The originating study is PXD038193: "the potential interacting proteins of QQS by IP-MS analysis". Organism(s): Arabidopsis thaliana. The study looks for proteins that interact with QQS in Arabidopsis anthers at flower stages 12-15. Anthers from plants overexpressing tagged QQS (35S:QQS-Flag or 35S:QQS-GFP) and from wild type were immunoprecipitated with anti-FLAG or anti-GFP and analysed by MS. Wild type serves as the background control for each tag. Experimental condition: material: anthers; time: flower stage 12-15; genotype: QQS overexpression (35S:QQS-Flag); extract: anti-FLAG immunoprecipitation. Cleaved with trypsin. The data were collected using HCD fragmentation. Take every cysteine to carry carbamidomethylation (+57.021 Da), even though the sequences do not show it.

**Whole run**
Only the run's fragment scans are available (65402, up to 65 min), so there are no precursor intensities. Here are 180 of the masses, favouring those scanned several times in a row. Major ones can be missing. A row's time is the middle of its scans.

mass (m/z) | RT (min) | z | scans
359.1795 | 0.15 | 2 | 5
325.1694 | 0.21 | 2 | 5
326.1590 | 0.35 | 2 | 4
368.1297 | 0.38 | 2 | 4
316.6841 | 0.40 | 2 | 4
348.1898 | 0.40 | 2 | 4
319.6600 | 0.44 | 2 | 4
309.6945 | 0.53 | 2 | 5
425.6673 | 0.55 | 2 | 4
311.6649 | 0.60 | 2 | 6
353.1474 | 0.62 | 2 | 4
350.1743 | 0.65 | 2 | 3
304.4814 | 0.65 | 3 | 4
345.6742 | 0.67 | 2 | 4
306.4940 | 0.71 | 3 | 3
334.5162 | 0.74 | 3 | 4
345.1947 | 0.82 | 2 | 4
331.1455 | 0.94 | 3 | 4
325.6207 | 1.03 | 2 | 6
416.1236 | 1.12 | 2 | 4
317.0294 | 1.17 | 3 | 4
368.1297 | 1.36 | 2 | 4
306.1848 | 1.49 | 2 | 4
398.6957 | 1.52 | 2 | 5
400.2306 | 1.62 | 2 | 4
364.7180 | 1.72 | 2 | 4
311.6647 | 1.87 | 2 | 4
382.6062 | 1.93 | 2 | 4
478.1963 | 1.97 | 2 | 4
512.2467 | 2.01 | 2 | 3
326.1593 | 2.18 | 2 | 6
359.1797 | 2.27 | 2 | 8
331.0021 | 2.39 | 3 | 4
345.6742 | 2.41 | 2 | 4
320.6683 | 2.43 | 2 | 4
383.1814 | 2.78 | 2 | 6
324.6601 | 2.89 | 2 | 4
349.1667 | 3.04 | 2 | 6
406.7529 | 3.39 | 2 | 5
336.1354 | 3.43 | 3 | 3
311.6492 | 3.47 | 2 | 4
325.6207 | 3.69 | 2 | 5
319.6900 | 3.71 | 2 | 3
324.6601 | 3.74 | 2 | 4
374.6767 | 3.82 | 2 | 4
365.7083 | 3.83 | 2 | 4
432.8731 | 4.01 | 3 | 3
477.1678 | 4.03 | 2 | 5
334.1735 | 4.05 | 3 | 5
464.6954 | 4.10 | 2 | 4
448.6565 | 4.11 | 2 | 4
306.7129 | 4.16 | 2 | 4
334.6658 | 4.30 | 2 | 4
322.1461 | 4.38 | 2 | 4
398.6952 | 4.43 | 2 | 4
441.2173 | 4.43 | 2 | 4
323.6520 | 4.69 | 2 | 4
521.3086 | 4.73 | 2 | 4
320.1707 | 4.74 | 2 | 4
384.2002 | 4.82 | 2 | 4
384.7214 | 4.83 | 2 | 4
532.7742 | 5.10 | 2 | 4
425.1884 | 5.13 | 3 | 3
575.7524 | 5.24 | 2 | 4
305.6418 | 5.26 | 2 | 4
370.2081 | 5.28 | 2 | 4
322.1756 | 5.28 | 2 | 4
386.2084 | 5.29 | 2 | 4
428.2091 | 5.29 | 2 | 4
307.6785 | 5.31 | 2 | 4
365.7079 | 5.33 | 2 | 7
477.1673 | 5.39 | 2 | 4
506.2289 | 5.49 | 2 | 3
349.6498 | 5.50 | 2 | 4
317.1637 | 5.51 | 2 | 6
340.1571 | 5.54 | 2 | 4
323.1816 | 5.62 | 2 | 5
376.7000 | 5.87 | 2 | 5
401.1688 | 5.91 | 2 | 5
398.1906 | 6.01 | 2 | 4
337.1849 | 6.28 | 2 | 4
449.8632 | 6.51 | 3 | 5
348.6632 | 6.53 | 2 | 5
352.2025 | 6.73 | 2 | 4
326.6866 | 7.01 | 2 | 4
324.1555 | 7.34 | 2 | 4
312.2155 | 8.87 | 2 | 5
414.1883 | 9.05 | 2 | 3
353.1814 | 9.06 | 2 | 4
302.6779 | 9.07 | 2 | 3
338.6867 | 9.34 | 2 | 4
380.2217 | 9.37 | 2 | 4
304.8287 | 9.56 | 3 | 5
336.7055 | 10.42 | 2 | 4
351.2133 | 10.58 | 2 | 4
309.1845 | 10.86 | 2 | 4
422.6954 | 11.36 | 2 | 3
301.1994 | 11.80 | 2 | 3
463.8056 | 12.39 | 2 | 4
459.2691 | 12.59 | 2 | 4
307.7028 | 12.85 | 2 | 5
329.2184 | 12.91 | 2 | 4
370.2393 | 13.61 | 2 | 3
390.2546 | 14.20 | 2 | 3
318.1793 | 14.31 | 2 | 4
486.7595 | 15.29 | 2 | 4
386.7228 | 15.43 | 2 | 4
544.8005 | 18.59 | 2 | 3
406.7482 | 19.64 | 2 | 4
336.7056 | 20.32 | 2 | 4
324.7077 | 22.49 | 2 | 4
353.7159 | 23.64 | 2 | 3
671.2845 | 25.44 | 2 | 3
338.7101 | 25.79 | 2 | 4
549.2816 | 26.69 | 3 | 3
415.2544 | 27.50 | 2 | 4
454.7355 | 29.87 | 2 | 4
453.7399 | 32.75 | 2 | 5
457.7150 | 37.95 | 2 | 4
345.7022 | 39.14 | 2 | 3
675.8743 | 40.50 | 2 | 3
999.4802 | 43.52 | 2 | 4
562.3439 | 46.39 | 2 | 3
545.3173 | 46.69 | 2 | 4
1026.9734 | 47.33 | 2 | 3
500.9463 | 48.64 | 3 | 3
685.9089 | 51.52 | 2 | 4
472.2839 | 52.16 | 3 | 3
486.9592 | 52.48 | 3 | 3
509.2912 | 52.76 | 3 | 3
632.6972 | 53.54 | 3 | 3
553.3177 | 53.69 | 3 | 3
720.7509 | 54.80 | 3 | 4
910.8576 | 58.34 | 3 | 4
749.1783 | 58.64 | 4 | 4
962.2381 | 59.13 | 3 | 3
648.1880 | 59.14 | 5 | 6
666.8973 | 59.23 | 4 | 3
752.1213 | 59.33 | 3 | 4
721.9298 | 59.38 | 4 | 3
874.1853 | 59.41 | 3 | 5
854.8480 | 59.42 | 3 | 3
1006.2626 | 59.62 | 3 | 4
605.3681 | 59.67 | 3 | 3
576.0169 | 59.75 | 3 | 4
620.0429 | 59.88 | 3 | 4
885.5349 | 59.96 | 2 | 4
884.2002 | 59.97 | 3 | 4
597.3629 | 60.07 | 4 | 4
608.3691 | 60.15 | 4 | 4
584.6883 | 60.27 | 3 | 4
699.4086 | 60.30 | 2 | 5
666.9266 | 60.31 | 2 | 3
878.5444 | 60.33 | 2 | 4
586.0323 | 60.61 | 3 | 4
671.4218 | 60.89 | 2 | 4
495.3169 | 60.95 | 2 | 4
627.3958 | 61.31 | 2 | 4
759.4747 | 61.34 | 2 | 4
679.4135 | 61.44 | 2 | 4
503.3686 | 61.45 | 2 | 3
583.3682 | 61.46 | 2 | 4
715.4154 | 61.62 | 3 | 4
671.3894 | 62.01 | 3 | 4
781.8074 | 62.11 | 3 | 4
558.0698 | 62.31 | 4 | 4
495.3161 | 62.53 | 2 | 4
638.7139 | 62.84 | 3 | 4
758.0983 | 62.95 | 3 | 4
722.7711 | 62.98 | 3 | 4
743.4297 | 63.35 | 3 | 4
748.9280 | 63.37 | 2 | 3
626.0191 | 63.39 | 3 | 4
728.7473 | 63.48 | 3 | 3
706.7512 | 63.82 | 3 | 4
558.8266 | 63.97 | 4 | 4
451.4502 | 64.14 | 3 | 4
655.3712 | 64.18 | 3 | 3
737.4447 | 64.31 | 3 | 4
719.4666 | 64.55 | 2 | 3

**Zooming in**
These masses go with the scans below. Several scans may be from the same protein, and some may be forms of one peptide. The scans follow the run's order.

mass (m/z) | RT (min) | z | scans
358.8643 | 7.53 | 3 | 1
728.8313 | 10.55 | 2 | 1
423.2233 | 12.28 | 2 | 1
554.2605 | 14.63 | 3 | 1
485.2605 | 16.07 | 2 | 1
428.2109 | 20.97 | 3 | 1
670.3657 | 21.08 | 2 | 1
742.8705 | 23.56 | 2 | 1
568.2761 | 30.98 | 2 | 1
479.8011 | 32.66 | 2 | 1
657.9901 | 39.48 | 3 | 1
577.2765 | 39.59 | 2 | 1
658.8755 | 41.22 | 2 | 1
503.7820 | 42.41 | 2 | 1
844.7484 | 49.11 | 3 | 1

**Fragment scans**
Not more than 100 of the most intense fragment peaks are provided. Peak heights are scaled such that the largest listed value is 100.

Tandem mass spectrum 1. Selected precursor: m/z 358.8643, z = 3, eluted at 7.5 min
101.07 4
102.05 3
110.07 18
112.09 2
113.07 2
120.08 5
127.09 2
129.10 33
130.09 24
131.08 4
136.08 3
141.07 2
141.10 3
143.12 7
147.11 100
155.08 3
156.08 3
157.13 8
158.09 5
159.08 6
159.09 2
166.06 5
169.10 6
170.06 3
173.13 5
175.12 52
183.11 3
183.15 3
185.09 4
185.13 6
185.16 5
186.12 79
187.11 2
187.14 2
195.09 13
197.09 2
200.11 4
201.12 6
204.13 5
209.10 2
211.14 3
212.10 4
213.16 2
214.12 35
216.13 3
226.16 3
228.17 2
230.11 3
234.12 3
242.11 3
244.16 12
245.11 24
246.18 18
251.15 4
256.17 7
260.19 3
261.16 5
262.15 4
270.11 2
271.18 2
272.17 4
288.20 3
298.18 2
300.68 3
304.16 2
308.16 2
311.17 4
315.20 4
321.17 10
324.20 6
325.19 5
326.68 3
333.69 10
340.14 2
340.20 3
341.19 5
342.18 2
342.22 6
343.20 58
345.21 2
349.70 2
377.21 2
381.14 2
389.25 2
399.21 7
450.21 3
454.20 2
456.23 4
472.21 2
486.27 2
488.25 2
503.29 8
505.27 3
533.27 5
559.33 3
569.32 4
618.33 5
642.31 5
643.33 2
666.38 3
Putative peptide: IHASPGIHSR - 0.90
Source protein: Malonyl-CoA decarboxylase family protein (At4g04320, A0A654FMC0)
Peaks accounted for: 175.12 (y1), 110.07 (immonium H), 321.17 (y9^3), 333.69 (y6^2), 399.21 (y3), 158.09 (y1-NH3), 262.15 (y2), 200.11 (y3^2), 251.15 (b2), 569.32 (y5), 666.38 (y6), 112.09 (immonium R-NH3), 488.25 (b5-H2O), 377.21 (y7^2)

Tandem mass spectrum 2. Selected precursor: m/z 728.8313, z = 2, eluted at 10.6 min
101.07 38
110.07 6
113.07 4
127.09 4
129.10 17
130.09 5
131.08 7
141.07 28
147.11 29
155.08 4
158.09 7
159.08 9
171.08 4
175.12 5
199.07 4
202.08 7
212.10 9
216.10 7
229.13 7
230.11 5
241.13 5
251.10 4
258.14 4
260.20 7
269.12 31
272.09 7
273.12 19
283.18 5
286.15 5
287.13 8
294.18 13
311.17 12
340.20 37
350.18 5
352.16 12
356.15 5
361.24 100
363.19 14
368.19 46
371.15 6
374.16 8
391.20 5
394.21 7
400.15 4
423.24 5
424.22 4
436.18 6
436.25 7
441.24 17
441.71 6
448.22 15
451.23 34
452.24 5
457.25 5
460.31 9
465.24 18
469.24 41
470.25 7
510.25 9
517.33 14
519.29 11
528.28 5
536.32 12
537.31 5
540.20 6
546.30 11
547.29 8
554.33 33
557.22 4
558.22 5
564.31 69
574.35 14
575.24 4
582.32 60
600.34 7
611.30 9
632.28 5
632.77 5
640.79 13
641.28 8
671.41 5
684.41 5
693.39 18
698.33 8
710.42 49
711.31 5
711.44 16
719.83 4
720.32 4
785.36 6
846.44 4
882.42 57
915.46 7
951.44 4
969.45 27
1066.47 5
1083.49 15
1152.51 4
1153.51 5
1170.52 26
Putative peptide: GTQSNSPSSTFSEK - 0.99
Source protein: Malonyl-CoA decarboxylase family protein (At4g04320, A0A654FMC0)
Peaks accounted for: 882.42 (y8), 101.07 (immonium Q), 269.12 (b3-H2O), 147.11 (y1), 141.07 (b2-H2O), 969.45 (y9), 1170.52 (y11), 129.10 (y1-H2O), 1083.49 (y10), 363.19 (y3), 640.79 (y12-H2O^2), 159.08 (b2), 611.30 (y5), 641.28 (y12-NH3^2), 287.13 (b3), 698.33 (y6), 374.16 (b4), 131.08 (a2), 441.71 (y8^2), 785.36 (y7), 130.09 (y1-NH3), 356.15 (b4-H2O), 1153.51 (y11-NH3), 258.14 (y2-H2O), 557.22 (b6-H2O), 951.44 (y9-H2O), 575.24 (b6), 1152.51 (y11-H2O), 720.32 (precursor-NH3^2), 719.83 (precursor-H2O^2)

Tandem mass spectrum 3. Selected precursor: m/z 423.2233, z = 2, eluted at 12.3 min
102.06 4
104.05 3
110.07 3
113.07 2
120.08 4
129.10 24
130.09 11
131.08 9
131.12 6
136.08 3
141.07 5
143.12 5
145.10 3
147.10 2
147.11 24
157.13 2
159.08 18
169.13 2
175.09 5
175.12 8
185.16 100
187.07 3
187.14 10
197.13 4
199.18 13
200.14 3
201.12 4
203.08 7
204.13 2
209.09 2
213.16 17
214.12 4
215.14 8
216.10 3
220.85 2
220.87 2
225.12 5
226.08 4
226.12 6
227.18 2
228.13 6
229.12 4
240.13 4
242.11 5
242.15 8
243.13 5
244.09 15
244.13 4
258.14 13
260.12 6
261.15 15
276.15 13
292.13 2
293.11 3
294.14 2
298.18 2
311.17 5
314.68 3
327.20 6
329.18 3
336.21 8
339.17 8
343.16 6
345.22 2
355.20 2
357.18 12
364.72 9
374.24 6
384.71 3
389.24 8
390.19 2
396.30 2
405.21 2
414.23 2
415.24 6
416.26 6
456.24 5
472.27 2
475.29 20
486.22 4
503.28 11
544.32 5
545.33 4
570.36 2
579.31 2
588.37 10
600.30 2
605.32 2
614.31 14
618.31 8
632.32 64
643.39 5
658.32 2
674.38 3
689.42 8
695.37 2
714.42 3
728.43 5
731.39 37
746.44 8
Putative peptide: LNDLNEK - 0.75
Source protein: Uncharacterized protein (AXX17_At2g09200, A0A178VLZ3), if the peptide is right
Peaks accounted for: 147.11 (y1), 129.10 (y1-H2O), 276.15 (y2), 258.14 (y2-H2O), 130.09 (y1-NH3), 503.28 (y4), 618.31 (y5), 343.16 (b3), 228.13 (b2), 456.24 (b4), 102.06 (immonium E), 200.14 (a2), 390.19 (y3), 600.30 (y5-H2O)

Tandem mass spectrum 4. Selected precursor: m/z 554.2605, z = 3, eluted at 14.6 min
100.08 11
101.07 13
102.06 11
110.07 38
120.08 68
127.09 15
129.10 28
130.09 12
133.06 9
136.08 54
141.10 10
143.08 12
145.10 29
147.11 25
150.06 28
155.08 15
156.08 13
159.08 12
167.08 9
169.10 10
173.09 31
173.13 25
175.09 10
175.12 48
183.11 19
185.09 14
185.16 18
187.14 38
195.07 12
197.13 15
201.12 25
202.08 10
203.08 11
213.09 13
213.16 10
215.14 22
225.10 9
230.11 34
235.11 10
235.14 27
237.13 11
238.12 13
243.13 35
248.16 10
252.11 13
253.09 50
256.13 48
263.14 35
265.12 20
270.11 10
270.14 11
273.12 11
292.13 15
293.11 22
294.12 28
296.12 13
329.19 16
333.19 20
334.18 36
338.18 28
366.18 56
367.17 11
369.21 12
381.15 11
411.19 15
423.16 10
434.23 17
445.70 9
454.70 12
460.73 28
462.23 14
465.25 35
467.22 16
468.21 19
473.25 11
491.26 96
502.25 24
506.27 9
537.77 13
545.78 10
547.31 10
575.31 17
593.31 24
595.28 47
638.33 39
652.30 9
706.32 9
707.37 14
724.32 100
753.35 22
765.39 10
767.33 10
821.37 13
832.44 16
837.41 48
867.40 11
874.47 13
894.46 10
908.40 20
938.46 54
Putative peptide: DHIVQNSNDFGTTGR - 0.99
Source protein: Malonyl-CoA decarboxylase family protein (At4g04320, A0A654FMC0)
Peaks accounted for: 491.26 (y5), 120.08 (immonium F), 366.18 (b3), 253.09 (b2), 175.12 (y1), 638.33 (y6), 110.07 (immonium H), 465.25 (b4), 338.18 (a3), 593.31 (b5), 753.35 (y7), 333.19 (y3), 434.23 (y4), 101.07 (immonium Q), 473.25 (y5-H2O), 867.40 (y8), 225.10 (a2), 706.32 (b13-H2O^2)

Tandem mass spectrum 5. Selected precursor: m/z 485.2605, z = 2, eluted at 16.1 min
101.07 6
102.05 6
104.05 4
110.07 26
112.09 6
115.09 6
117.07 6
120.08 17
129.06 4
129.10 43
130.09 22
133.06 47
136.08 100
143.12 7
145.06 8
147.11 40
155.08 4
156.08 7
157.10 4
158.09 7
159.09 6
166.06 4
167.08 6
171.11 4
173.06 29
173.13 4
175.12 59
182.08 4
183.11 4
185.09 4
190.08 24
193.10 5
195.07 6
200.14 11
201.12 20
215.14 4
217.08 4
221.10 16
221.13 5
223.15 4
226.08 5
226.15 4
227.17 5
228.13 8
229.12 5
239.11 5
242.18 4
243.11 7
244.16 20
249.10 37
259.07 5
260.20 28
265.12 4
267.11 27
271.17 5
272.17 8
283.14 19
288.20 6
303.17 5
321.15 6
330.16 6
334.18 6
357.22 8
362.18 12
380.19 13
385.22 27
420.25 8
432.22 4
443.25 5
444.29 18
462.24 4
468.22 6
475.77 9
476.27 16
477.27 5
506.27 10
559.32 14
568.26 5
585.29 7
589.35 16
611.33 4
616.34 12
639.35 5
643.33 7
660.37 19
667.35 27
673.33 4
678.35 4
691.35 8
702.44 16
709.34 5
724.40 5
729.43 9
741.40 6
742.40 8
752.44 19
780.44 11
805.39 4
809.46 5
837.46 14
Putative peptide: DLRPGQLGN - 0.95
Source protein: COP9 signalosome complex subunit 7 (CSN7, Q94JU3)
Peaks accounted for: 133.06 (y1), 173.06 (y2-NH3), 385.22 (b3), 667.35 (b6), 190.08 (y2), 201.12 (a2), 283.14 (internal-PGQ), 752.44 (a7), 837.46 (b8), 780.44 (b7), 357.22 (a3), 585.29 (y6), 101.07 (immonium Q), 334.18 (b6^2), 112.09 (immonium R-NH3), 741.40 (y7), 303.17 (y3), 809.46 (a8), 568.26 (y6-NH3), 229.12 (b2)

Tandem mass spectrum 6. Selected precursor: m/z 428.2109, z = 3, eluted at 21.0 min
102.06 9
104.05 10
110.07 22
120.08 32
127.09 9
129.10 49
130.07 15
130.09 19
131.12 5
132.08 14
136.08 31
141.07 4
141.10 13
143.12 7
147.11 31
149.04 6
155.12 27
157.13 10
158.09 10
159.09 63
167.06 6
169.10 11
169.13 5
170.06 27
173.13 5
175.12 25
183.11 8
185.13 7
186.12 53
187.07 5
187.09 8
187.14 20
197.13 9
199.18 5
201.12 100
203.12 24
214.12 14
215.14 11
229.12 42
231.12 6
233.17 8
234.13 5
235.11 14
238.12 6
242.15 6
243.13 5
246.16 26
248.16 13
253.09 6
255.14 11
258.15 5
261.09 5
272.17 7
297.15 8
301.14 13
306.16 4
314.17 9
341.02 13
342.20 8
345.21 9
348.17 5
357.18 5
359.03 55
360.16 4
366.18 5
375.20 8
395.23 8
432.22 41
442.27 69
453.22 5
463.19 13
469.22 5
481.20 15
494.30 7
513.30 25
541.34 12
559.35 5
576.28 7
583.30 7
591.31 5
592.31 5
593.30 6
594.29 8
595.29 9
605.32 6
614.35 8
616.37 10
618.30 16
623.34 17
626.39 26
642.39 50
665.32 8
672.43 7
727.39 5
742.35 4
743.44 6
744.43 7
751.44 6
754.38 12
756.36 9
Putative peptide: EVHDIAWGEAR - 0.99
Source protein: Protein TRANSPARENT TESTA GLABRA 1 (TTG1, Q9XGN1)
Peaks accounted for: 201.12 (a2), 159.09 (immonium W), 229.12 (b2), 432.22 (y4), 246.16 (y2), 175.12 (y1), 110.07 (immonium H), 618.30 (y5), 481.20 (b4), 463.19 (b4-H2O), 301.14 (y5-NH3^2), 158.09 (y1-NH3), 102.06 (a1), 594.29 (b5), 665.32 (b6), 375.20 (y3), 576.28 (b5-H2O), 366.18 (b3), 348.17 (b3-H2O)
Another precursor seems to contribute: VMEVFTK, 2+, precursor 427.23. Ions: 147.11 (y1), 231.12 (b2), 248.16 (y2), 360.16 (b3), 395.23 (y3), 494.30 (y4), 623.34 (y5), 754.38 (y6)

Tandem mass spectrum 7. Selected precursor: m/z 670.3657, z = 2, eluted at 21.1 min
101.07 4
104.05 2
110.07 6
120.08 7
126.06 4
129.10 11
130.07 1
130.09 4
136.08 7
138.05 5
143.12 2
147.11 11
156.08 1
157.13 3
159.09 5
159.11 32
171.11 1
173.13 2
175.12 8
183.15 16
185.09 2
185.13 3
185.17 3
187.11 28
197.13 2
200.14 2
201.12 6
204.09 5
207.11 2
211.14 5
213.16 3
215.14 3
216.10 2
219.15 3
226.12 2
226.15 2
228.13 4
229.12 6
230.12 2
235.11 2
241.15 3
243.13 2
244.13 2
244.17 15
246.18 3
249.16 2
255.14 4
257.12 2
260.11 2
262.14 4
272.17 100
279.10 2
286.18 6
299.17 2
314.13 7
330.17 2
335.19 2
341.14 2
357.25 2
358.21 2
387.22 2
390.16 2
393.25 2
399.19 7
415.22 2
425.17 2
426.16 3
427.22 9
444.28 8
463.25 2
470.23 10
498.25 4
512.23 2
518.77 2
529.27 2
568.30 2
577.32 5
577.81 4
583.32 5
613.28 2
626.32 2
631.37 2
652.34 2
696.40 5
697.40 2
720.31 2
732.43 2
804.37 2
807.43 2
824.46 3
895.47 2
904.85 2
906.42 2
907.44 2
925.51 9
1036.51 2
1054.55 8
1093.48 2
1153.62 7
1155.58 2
Putative peptide: SVVETQLIAHDK - 0.99
Source protein: Protein TRANSPARENT TESTA GLABRA 1 (TTG1, Q9XGN1)
Peaks accounted for: 159.11 (a2), 187.11 (b2), 129.10 (y1-H2O), 147.11 (y1), 470.23 (y4), 925.51 (y8), 1054.55 (y9), 1153.62 (y10), 399.19 (y3), 110.07 (immonium H), 286.18 (b3), 583.32 (y5), 696.40 (y6), 262.14 (y2), 130.09 (y1-NH3), 101.07 (immonium Q), 498.25 (b5-H2O), 824.46 (y7), 244.13 (y2-H2O), 330.17 (internal-VET), 387.22 (a4), 518.77 (y9-H2O^2), 568.30 (y10-H2O^2), 415.22 (b4), 626.32 (b6-H2O), 463.25 (y8^2), 807.43 (y7-NH3)

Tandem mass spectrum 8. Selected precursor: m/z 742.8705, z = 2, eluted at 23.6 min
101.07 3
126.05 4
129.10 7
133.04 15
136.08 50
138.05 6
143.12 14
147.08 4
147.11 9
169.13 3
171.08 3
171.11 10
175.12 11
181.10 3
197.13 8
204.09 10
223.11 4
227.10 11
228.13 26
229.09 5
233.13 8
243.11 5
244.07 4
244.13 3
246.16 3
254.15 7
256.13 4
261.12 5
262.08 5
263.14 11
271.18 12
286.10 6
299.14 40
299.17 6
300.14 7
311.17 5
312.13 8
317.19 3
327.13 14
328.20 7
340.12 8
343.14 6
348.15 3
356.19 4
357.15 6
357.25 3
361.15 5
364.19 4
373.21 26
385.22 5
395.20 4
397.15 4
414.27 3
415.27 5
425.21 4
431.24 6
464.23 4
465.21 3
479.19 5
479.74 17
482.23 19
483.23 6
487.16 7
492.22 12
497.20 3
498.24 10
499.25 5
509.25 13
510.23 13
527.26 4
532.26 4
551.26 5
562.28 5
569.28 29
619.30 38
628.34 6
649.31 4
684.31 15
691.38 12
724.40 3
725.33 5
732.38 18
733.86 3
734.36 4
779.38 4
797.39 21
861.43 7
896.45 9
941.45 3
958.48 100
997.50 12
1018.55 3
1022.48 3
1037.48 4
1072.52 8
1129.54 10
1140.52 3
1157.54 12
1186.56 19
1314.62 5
Putative peptide: GLGAGGNPEIGMNAAR - 0.99
Source protein: Cell division protein FtsZ homolog 2-1, chloroplastic (FTSZ2-1, O82533)
Peaks accounted for: 958.48 (y9), 619.30 (y6), 228.13 (b3), 1186.56 (y12), 732.38 (y7), 479.74 (y9^2), 143.12 (a2), 510.23 (b7-NH3), 509.25 (b7-H2O), 271.18 (a4), 175.12 (y1), 171.11 (b2), 1129.54 (y11), 1072.52 (y10), 328.20 (a5), 861.43 (y8), 431.24 (y4), 299.17 (b4), 229.09 (internal-GGN), 562.28 (y5), 1314.62 (y14), 243.11 (internal-GAGG), 649.31 (y14-NH3^2), 734.36 (precursor-H2O^2 isotope), 527.26 (b7), 356.19 (b5), 395.20 (b6-H2O), 1037.48 (b12-NH3), 246.16 (y2), 941.45 (y9-NH3), 317.19 (y3), 733.86 (precursor-H2O^2)

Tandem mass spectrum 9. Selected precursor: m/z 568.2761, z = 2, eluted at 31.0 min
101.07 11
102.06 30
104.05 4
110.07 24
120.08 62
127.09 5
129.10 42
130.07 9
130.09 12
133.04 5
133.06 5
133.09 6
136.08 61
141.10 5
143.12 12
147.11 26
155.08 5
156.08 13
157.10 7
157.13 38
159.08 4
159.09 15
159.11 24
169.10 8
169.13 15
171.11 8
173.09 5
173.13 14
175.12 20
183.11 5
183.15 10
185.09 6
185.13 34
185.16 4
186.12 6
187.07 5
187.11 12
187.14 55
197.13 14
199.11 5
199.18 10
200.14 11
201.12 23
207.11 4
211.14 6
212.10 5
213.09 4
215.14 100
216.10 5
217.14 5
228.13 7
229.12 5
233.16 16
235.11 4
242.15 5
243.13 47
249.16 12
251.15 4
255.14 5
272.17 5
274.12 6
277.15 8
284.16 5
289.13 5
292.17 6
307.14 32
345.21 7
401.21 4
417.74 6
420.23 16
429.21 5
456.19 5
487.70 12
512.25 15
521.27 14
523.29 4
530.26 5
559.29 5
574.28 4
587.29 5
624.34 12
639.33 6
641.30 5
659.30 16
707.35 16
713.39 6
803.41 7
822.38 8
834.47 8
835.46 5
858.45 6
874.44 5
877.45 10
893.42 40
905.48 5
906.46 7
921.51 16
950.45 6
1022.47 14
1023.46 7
Putative peptide: LEADWTLCK - 0.99
Source protein: Structural maintenance of chromosomes protein 3 (SMC3, Q56YN8)
Peaks accounted for: 215.14 (a2), 243.13 (b2), 129.10 (y1-H2O), 893.42 (y7), 307.14 (y2), 102.06 (immonium E), 147.11 (y1), 420.23 (y3), 707.35 (y5), 159.09 (immonium W), 521.27 (y4), 1022.47 (y8), 130.09 (y1-NH3), 822.38 (y6), 133.04 (immonium C(cam)), 289.13 (y2-H2O), 401.21 (internal-WTL)

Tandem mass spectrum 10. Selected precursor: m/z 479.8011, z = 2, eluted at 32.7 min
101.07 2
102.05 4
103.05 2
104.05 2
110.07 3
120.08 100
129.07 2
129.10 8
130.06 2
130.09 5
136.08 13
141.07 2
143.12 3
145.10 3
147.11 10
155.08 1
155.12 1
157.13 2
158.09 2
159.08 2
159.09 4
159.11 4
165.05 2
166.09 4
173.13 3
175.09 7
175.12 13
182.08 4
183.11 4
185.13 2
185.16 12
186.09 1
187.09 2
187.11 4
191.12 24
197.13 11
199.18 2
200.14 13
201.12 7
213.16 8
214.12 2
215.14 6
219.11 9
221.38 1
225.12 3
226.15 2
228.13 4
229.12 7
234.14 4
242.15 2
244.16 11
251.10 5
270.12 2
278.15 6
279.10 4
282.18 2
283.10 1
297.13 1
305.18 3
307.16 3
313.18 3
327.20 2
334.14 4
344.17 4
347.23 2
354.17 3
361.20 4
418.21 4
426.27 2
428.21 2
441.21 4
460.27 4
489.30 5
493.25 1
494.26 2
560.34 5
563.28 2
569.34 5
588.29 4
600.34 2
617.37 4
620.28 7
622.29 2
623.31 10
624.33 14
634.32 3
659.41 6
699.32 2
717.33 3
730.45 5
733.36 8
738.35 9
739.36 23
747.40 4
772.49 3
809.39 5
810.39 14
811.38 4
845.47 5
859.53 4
Putative peptide: VSIVNVISK - 0.90
Source protein: Structural maintenance of chromosomes protein 3 (SMC3, Q56YN8)
Peaks accounted for: 147.11 (y1), 129.10 (y1-H2O), 215.14 (y4-NH3^2), 659.41 (y6), 130.09 (y1-NH3), 560.34 (y5), 859.53 (y8), 234.14 (y2), 159.11 (a2), 187.11 (b2), 772.49 (y7), 282.18 (b3-H2O), 347.23 (y3)
Another precursor seems to contribute: IDLQALASK, 2+, precursor 479.78. Ions: 229.12 (b2), 305.18 (y3), 489.30 (y5), 617.37 (y6), 730.45 (y7), 845.47 (y8)

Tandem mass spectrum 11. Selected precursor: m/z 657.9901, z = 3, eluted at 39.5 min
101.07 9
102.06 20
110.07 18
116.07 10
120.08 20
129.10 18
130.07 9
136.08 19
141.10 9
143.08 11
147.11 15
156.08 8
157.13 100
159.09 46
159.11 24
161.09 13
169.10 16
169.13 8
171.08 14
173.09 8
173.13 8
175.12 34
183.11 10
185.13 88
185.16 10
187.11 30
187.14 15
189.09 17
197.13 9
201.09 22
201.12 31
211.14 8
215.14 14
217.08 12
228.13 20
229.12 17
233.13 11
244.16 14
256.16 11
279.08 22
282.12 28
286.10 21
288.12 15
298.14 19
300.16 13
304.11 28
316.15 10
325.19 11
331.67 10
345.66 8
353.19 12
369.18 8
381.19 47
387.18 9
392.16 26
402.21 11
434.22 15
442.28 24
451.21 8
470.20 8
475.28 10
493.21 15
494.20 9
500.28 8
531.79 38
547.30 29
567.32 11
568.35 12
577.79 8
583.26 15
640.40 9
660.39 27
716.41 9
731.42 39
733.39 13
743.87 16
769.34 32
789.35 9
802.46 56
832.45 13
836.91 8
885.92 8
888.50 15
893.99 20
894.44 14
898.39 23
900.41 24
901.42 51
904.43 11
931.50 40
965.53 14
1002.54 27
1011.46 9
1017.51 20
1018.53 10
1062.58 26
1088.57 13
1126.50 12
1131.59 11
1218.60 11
Putative peptide: ALDSVANFHLQNGAMVER - 0.90
Source protein: Malonyl-CoA decarboxylase family protein (At4g04320, A0A654FMC0)
Peaks accounted for: 157.13 (a2), 185.13 (b2), 175.12 (y1), 1017.51 (y9), 102.06 (immonium E), 120.08 (immonium F), 298.14 (internal-LDS-H2O), 110.07 (immonium H), 743.87 (y13^2), 300.16 (b3), 904.43 (y8), 331.67 (y6^2), 316.15 (internal-LDS), 101.07 (immonium Q), 387.18 (b4), 577.79 (y10^2), 836.91 (y15^2), 369.18 (b4-H2O), 885.92 (y16-NH3^2)

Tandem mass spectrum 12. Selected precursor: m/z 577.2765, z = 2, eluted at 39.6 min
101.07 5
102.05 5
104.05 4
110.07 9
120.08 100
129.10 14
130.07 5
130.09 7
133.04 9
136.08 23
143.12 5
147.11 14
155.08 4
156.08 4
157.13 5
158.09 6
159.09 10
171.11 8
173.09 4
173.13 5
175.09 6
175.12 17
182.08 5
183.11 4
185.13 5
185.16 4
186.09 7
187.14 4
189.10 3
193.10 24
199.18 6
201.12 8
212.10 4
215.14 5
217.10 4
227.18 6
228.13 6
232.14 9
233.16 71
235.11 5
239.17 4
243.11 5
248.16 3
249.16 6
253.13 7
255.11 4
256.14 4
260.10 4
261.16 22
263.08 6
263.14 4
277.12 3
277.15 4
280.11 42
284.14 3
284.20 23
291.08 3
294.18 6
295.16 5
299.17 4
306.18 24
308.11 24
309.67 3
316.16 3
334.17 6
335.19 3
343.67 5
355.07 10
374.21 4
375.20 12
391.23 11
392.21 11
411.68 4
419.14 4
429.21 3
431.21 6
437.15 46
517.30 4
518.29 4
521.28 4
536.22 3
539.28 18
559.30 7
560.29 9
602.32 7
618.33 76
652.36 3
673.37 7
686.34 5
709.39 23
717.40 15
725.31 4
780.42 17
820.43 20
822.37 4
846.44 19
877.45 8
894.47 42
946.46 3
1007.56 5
Putative peptide: CFEVPFAAGR - 0.99
Source protein: COP9 signalosome complex subunit 7 (CSN7, Q94JU3)
Peaks accounted for: 120.08 (immonium F), 618.33 (y6), 437.15 (b3), 280.11 (a2), 308.11 (b2), 846.44 (y8), 175.12 (y1), 717.40 (y7), 133.04 (a1), 232.14 (y2), 158.09 (y1-NH3), 102.05 (immonium E), 419.14 (b3-H2O), 309.67 (y6^2), 316.16 (internal-PFA), 536.22 (b4)
Another precursor seems to contribute: FLNAGIFGSTK, 2+, precursor 577.81. Ions: 147.11 (y1), 248.16 (y2), 261.16 (b2), 335.19 (y3), 375.20 (b3), 392.21 (y4), 539.28 (y5), 652.36 (y6), 709.39 (y7), 780.42 (y8), 820.43 (b8), 894.47 (y9), 1007.56 (y10)

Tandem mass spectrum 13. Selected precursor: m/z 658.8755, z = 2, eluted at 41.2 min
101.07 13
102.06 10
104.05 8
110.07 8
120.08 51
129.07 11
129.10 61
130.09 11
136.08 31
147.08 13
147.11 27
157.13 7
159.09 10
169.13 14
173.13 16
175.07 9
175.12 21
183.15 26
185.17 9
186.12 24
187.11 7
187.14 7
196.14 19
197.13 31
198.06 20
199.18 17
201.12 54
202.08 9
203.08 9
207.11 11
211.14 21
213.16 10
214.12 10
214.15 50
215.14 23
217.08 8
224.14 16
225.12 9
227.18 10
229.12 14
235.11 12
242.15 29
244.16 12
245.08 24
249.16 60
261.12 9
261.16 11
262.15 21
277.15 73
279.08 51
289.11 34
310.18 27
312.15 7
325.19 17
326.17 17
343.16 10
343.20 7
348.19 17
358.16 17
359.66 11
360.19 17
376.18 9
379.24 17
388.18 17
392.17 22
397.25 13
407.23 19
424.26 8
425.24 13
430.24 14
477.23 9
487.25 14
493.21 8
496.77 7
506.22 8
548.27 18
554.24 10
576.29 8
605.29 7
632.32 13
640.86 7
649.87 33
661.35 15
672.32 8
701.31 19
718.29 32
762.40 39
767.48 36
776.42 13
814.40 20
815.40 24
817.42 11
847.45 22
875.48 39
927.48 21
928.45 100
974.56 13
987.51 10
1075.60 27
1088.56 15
Putative peptide: QLTVLTLAESNK - 0.99
Source protein: COP9 signalosome complex subunit 7 (CSN7, Q94JU3)
Peaks accounted for: 129.10 (y1-H2O), 214.15 (a2), 875.48 (y8), 762.40 (y7), 649.87 (precursor-H2O^2), 242.15 (b2), 1075.60 (y10), 147.11 (y1), 548.27 (y5), 325.19 (b3-H2O), 348.19 (y3), 326.17 (b3-NH3), 224.14 (b2-H2O), 661.35 (y6), 101.07 (a1), 974.56 (y9), 425.24 (b4-NH3), 130.09 (y1-NH3), 261.16 (y2), 102.06 (immonium E), 477.23 (y4), 225.12 (b2-NH3), 424.26 (b4-H2O), 343.20 (b3)
Another precursor seems to contribute: SSNVLLFEDYK, 2+, precursor 657.83. Ions: 175.07 (b2), 289.11 (b3), 310.18 (y2), 388.18 (b4), 554.24 (y4), 701.31 (y5), 814.40 (y6), 927.48 (y7)

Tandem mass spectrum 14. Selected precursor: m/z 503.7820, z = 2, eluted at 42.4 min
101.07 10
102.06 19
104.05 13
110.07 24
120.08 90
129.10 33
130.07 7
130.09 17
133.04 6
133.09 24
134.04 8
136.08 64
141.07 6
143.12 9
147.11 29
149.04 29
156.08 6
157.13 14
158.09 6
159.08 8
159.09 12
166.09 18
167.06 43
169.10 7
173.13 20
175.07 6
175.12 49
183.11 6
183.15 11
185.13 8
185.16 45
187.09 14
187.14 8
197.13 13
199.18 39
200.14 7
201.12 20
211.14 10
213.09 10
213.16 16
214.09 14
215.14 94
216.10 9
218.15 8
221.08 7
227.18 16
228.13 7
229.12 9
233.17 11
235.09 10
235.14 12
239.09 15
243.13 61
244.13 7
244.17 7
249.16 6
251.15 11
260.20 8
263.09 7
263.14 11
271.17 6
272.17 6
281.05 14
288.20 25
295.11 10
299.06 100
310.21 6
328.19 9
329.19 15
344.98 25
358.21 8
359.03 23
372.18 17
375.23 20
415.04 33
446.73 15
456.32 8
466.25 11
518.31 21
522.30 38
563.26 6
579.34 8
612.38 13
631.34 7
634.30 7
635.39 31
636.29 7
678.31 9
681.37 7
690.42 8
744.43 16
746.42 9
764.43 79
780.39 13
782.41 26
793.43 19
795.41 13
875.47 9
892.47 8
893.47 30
Putative peptide: LEELFSLR - 0.99
Source protein: Structural maintenance of chromosomes protein 3 (SMC3, Q56YN8)
Peaks accounted for: 215.14 (a2), 120.08 (immonium F), 764.43 (y6), 243.13 (b2), 175.12 (y1), 522.30 (y4), 635.39 (y5), 893.47 (y7), 288.20 (y2), 375.23 (y3), 102.06 (immonium E), 372.18 (b3), 875.47 (y7-H2O), 746.42 (y6-H2O), 358.21 (y3-NH3), 244.13 (b2 isotope), 158.09 (y1-NH3), 271.17 (y2-NH3)

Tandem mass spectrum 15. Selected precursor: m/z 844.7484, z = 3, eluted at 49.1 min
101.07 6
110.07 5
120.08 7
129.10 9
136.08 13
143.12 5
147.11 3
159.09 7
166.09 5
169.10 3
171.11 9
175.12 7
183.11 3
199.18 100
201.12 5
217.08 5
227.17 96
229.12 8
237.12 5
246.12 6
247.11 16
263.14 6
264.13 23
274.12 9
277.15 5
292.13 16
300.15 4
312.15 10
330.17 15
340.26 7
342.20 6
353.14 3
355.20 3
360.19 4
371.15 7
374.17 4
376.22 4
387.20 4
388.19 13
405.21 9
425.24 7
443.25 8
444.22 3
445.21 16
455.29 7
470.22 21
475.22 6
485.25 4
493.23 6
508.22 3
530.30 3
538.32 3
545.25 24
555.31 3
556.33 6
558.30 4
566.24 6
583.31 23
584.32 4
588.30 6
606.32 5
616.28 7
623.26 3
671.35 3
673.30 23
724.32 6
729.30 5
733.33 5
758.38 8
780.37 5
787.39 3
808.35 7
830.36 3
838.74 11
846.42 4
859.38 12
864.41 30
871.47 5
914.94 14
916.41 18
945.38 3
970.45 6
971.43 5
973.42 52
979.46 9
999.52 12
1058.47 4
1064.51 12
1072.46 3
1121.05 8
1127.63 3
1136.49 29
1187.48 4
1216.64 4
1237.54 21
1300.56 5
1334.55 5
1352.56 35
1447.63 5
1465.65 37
Putative peptide: QYLGLETPASDDDKGALSSVFYR - 0.99
Source protein: Malonyl-CoA decarboxylase family protein (At4g04320, A0A654FMC0)
Peaks accounted for: 864.41 (y16^2), 264.13 (a2), 445.21 (b4-NH3), 292.13 (b2), 914.94 (y17^2), 388.19 (b3-NH3), 136.08 (immonium Y), 1064.51 (y20^2), 999.52 (y9), 838.74 (precursor-H2O^3), 274.12 (b2-H2O), 979.46 (y18^2), 405.21 (b3), 1121.05 (y21^2), 758.38 (y6), 371.15 (internal-PASD), 120.08 (immonium F), 175.12 (y1), 101.07 (a1), 970.45 (y18-H2O^2), 780.37 (y14^2), 871.47 (y7), 300.15 (internal-GLE), 485.25 (y3), 387.20 (b3-H2O), 584.32 (y4), 787.39 (b7-H2O), 671.35 (y5), 444.22 (b4-H2O)

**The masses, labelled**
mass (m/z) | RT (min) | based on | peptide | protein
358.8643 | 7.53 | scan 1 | IHASPGIHSR | Malonyl-CoA decarboxylase family protein (A0A654FMC0)
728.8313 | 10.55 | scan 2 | GTQSNSPSSTFSEK | Malonyl-CoA decarboxylase family protein (A0A654FMC0)
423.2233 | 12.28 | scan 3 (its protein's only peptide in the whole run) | LNDLNEK (uncertain) | Uncharacterized protein (A0A178VLZ3), if the peptide is right (rests on one peptide)
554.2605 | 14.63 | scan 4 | DHIVQNSNDFGTTGR | Malonyl-CoA decarboxylase family protein (A0A654FMC0)
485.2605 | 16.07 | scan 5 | DLRPGQLGN | CSN7
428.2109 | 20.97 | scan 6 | EVHDIAWGEAR | TTG1
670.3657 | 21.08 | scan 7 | SVVETQLIAHDK | TTG1
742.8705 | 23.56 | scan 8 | GLGAGGNPEIGMNAAR | FTSZ2-1
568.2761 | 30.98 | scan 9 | LEADWTLCK | SMC3
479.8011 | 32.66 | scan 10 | VSIVNVISK | SMC3
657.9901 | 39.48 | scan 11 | ALDSVANFHLQNGAMVER | Malonyl-CoA decarboxylase family protein (A0A654FMC0)
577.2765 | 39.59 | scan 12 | CFEVPFAAGR | CSN7
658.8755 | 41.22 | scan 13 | QLTVLTLAESNK | CSN7
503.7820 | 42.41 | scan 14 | LEELFSLR | SMC3
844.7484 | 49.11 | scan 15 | QYLGLETPASDDDKGALSSVFYR | Malonyl-CoA decarboxylase family protein (A0A654FMC0)

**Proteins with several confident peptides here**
- Scans 1, 2, 4, 11 and 15: 5 peptides of Malonyl-CoA decarboxylase family protein (At4g04320, A0A654FMC0). These scans cover residues 42-56, 120-142, 367-380, 449-466 and 508-517 of its 518 residues.
- Scans 5, 12 and 13: 3 peptides of COP9 signalosome complex subunit 7 (CSN7, Q94JU3). These scans cover residues 97-108 and 151-169 of its 260 residues.
- Scans 6 and 7: 2 peptides of Protein TRANSPARENT TESTA GLABRA 1 (TTG1, Q9XGN1). These scans cover residues 165-187 of its 341 residues.
- Scans 9, 10 and 14: 3 peptides of Structural maintenance of chromosomes protein 3 (SMC3, Q56YN8). These scans cover residues 711-719, 912-919 and 1181-1189 of its 1204 residues.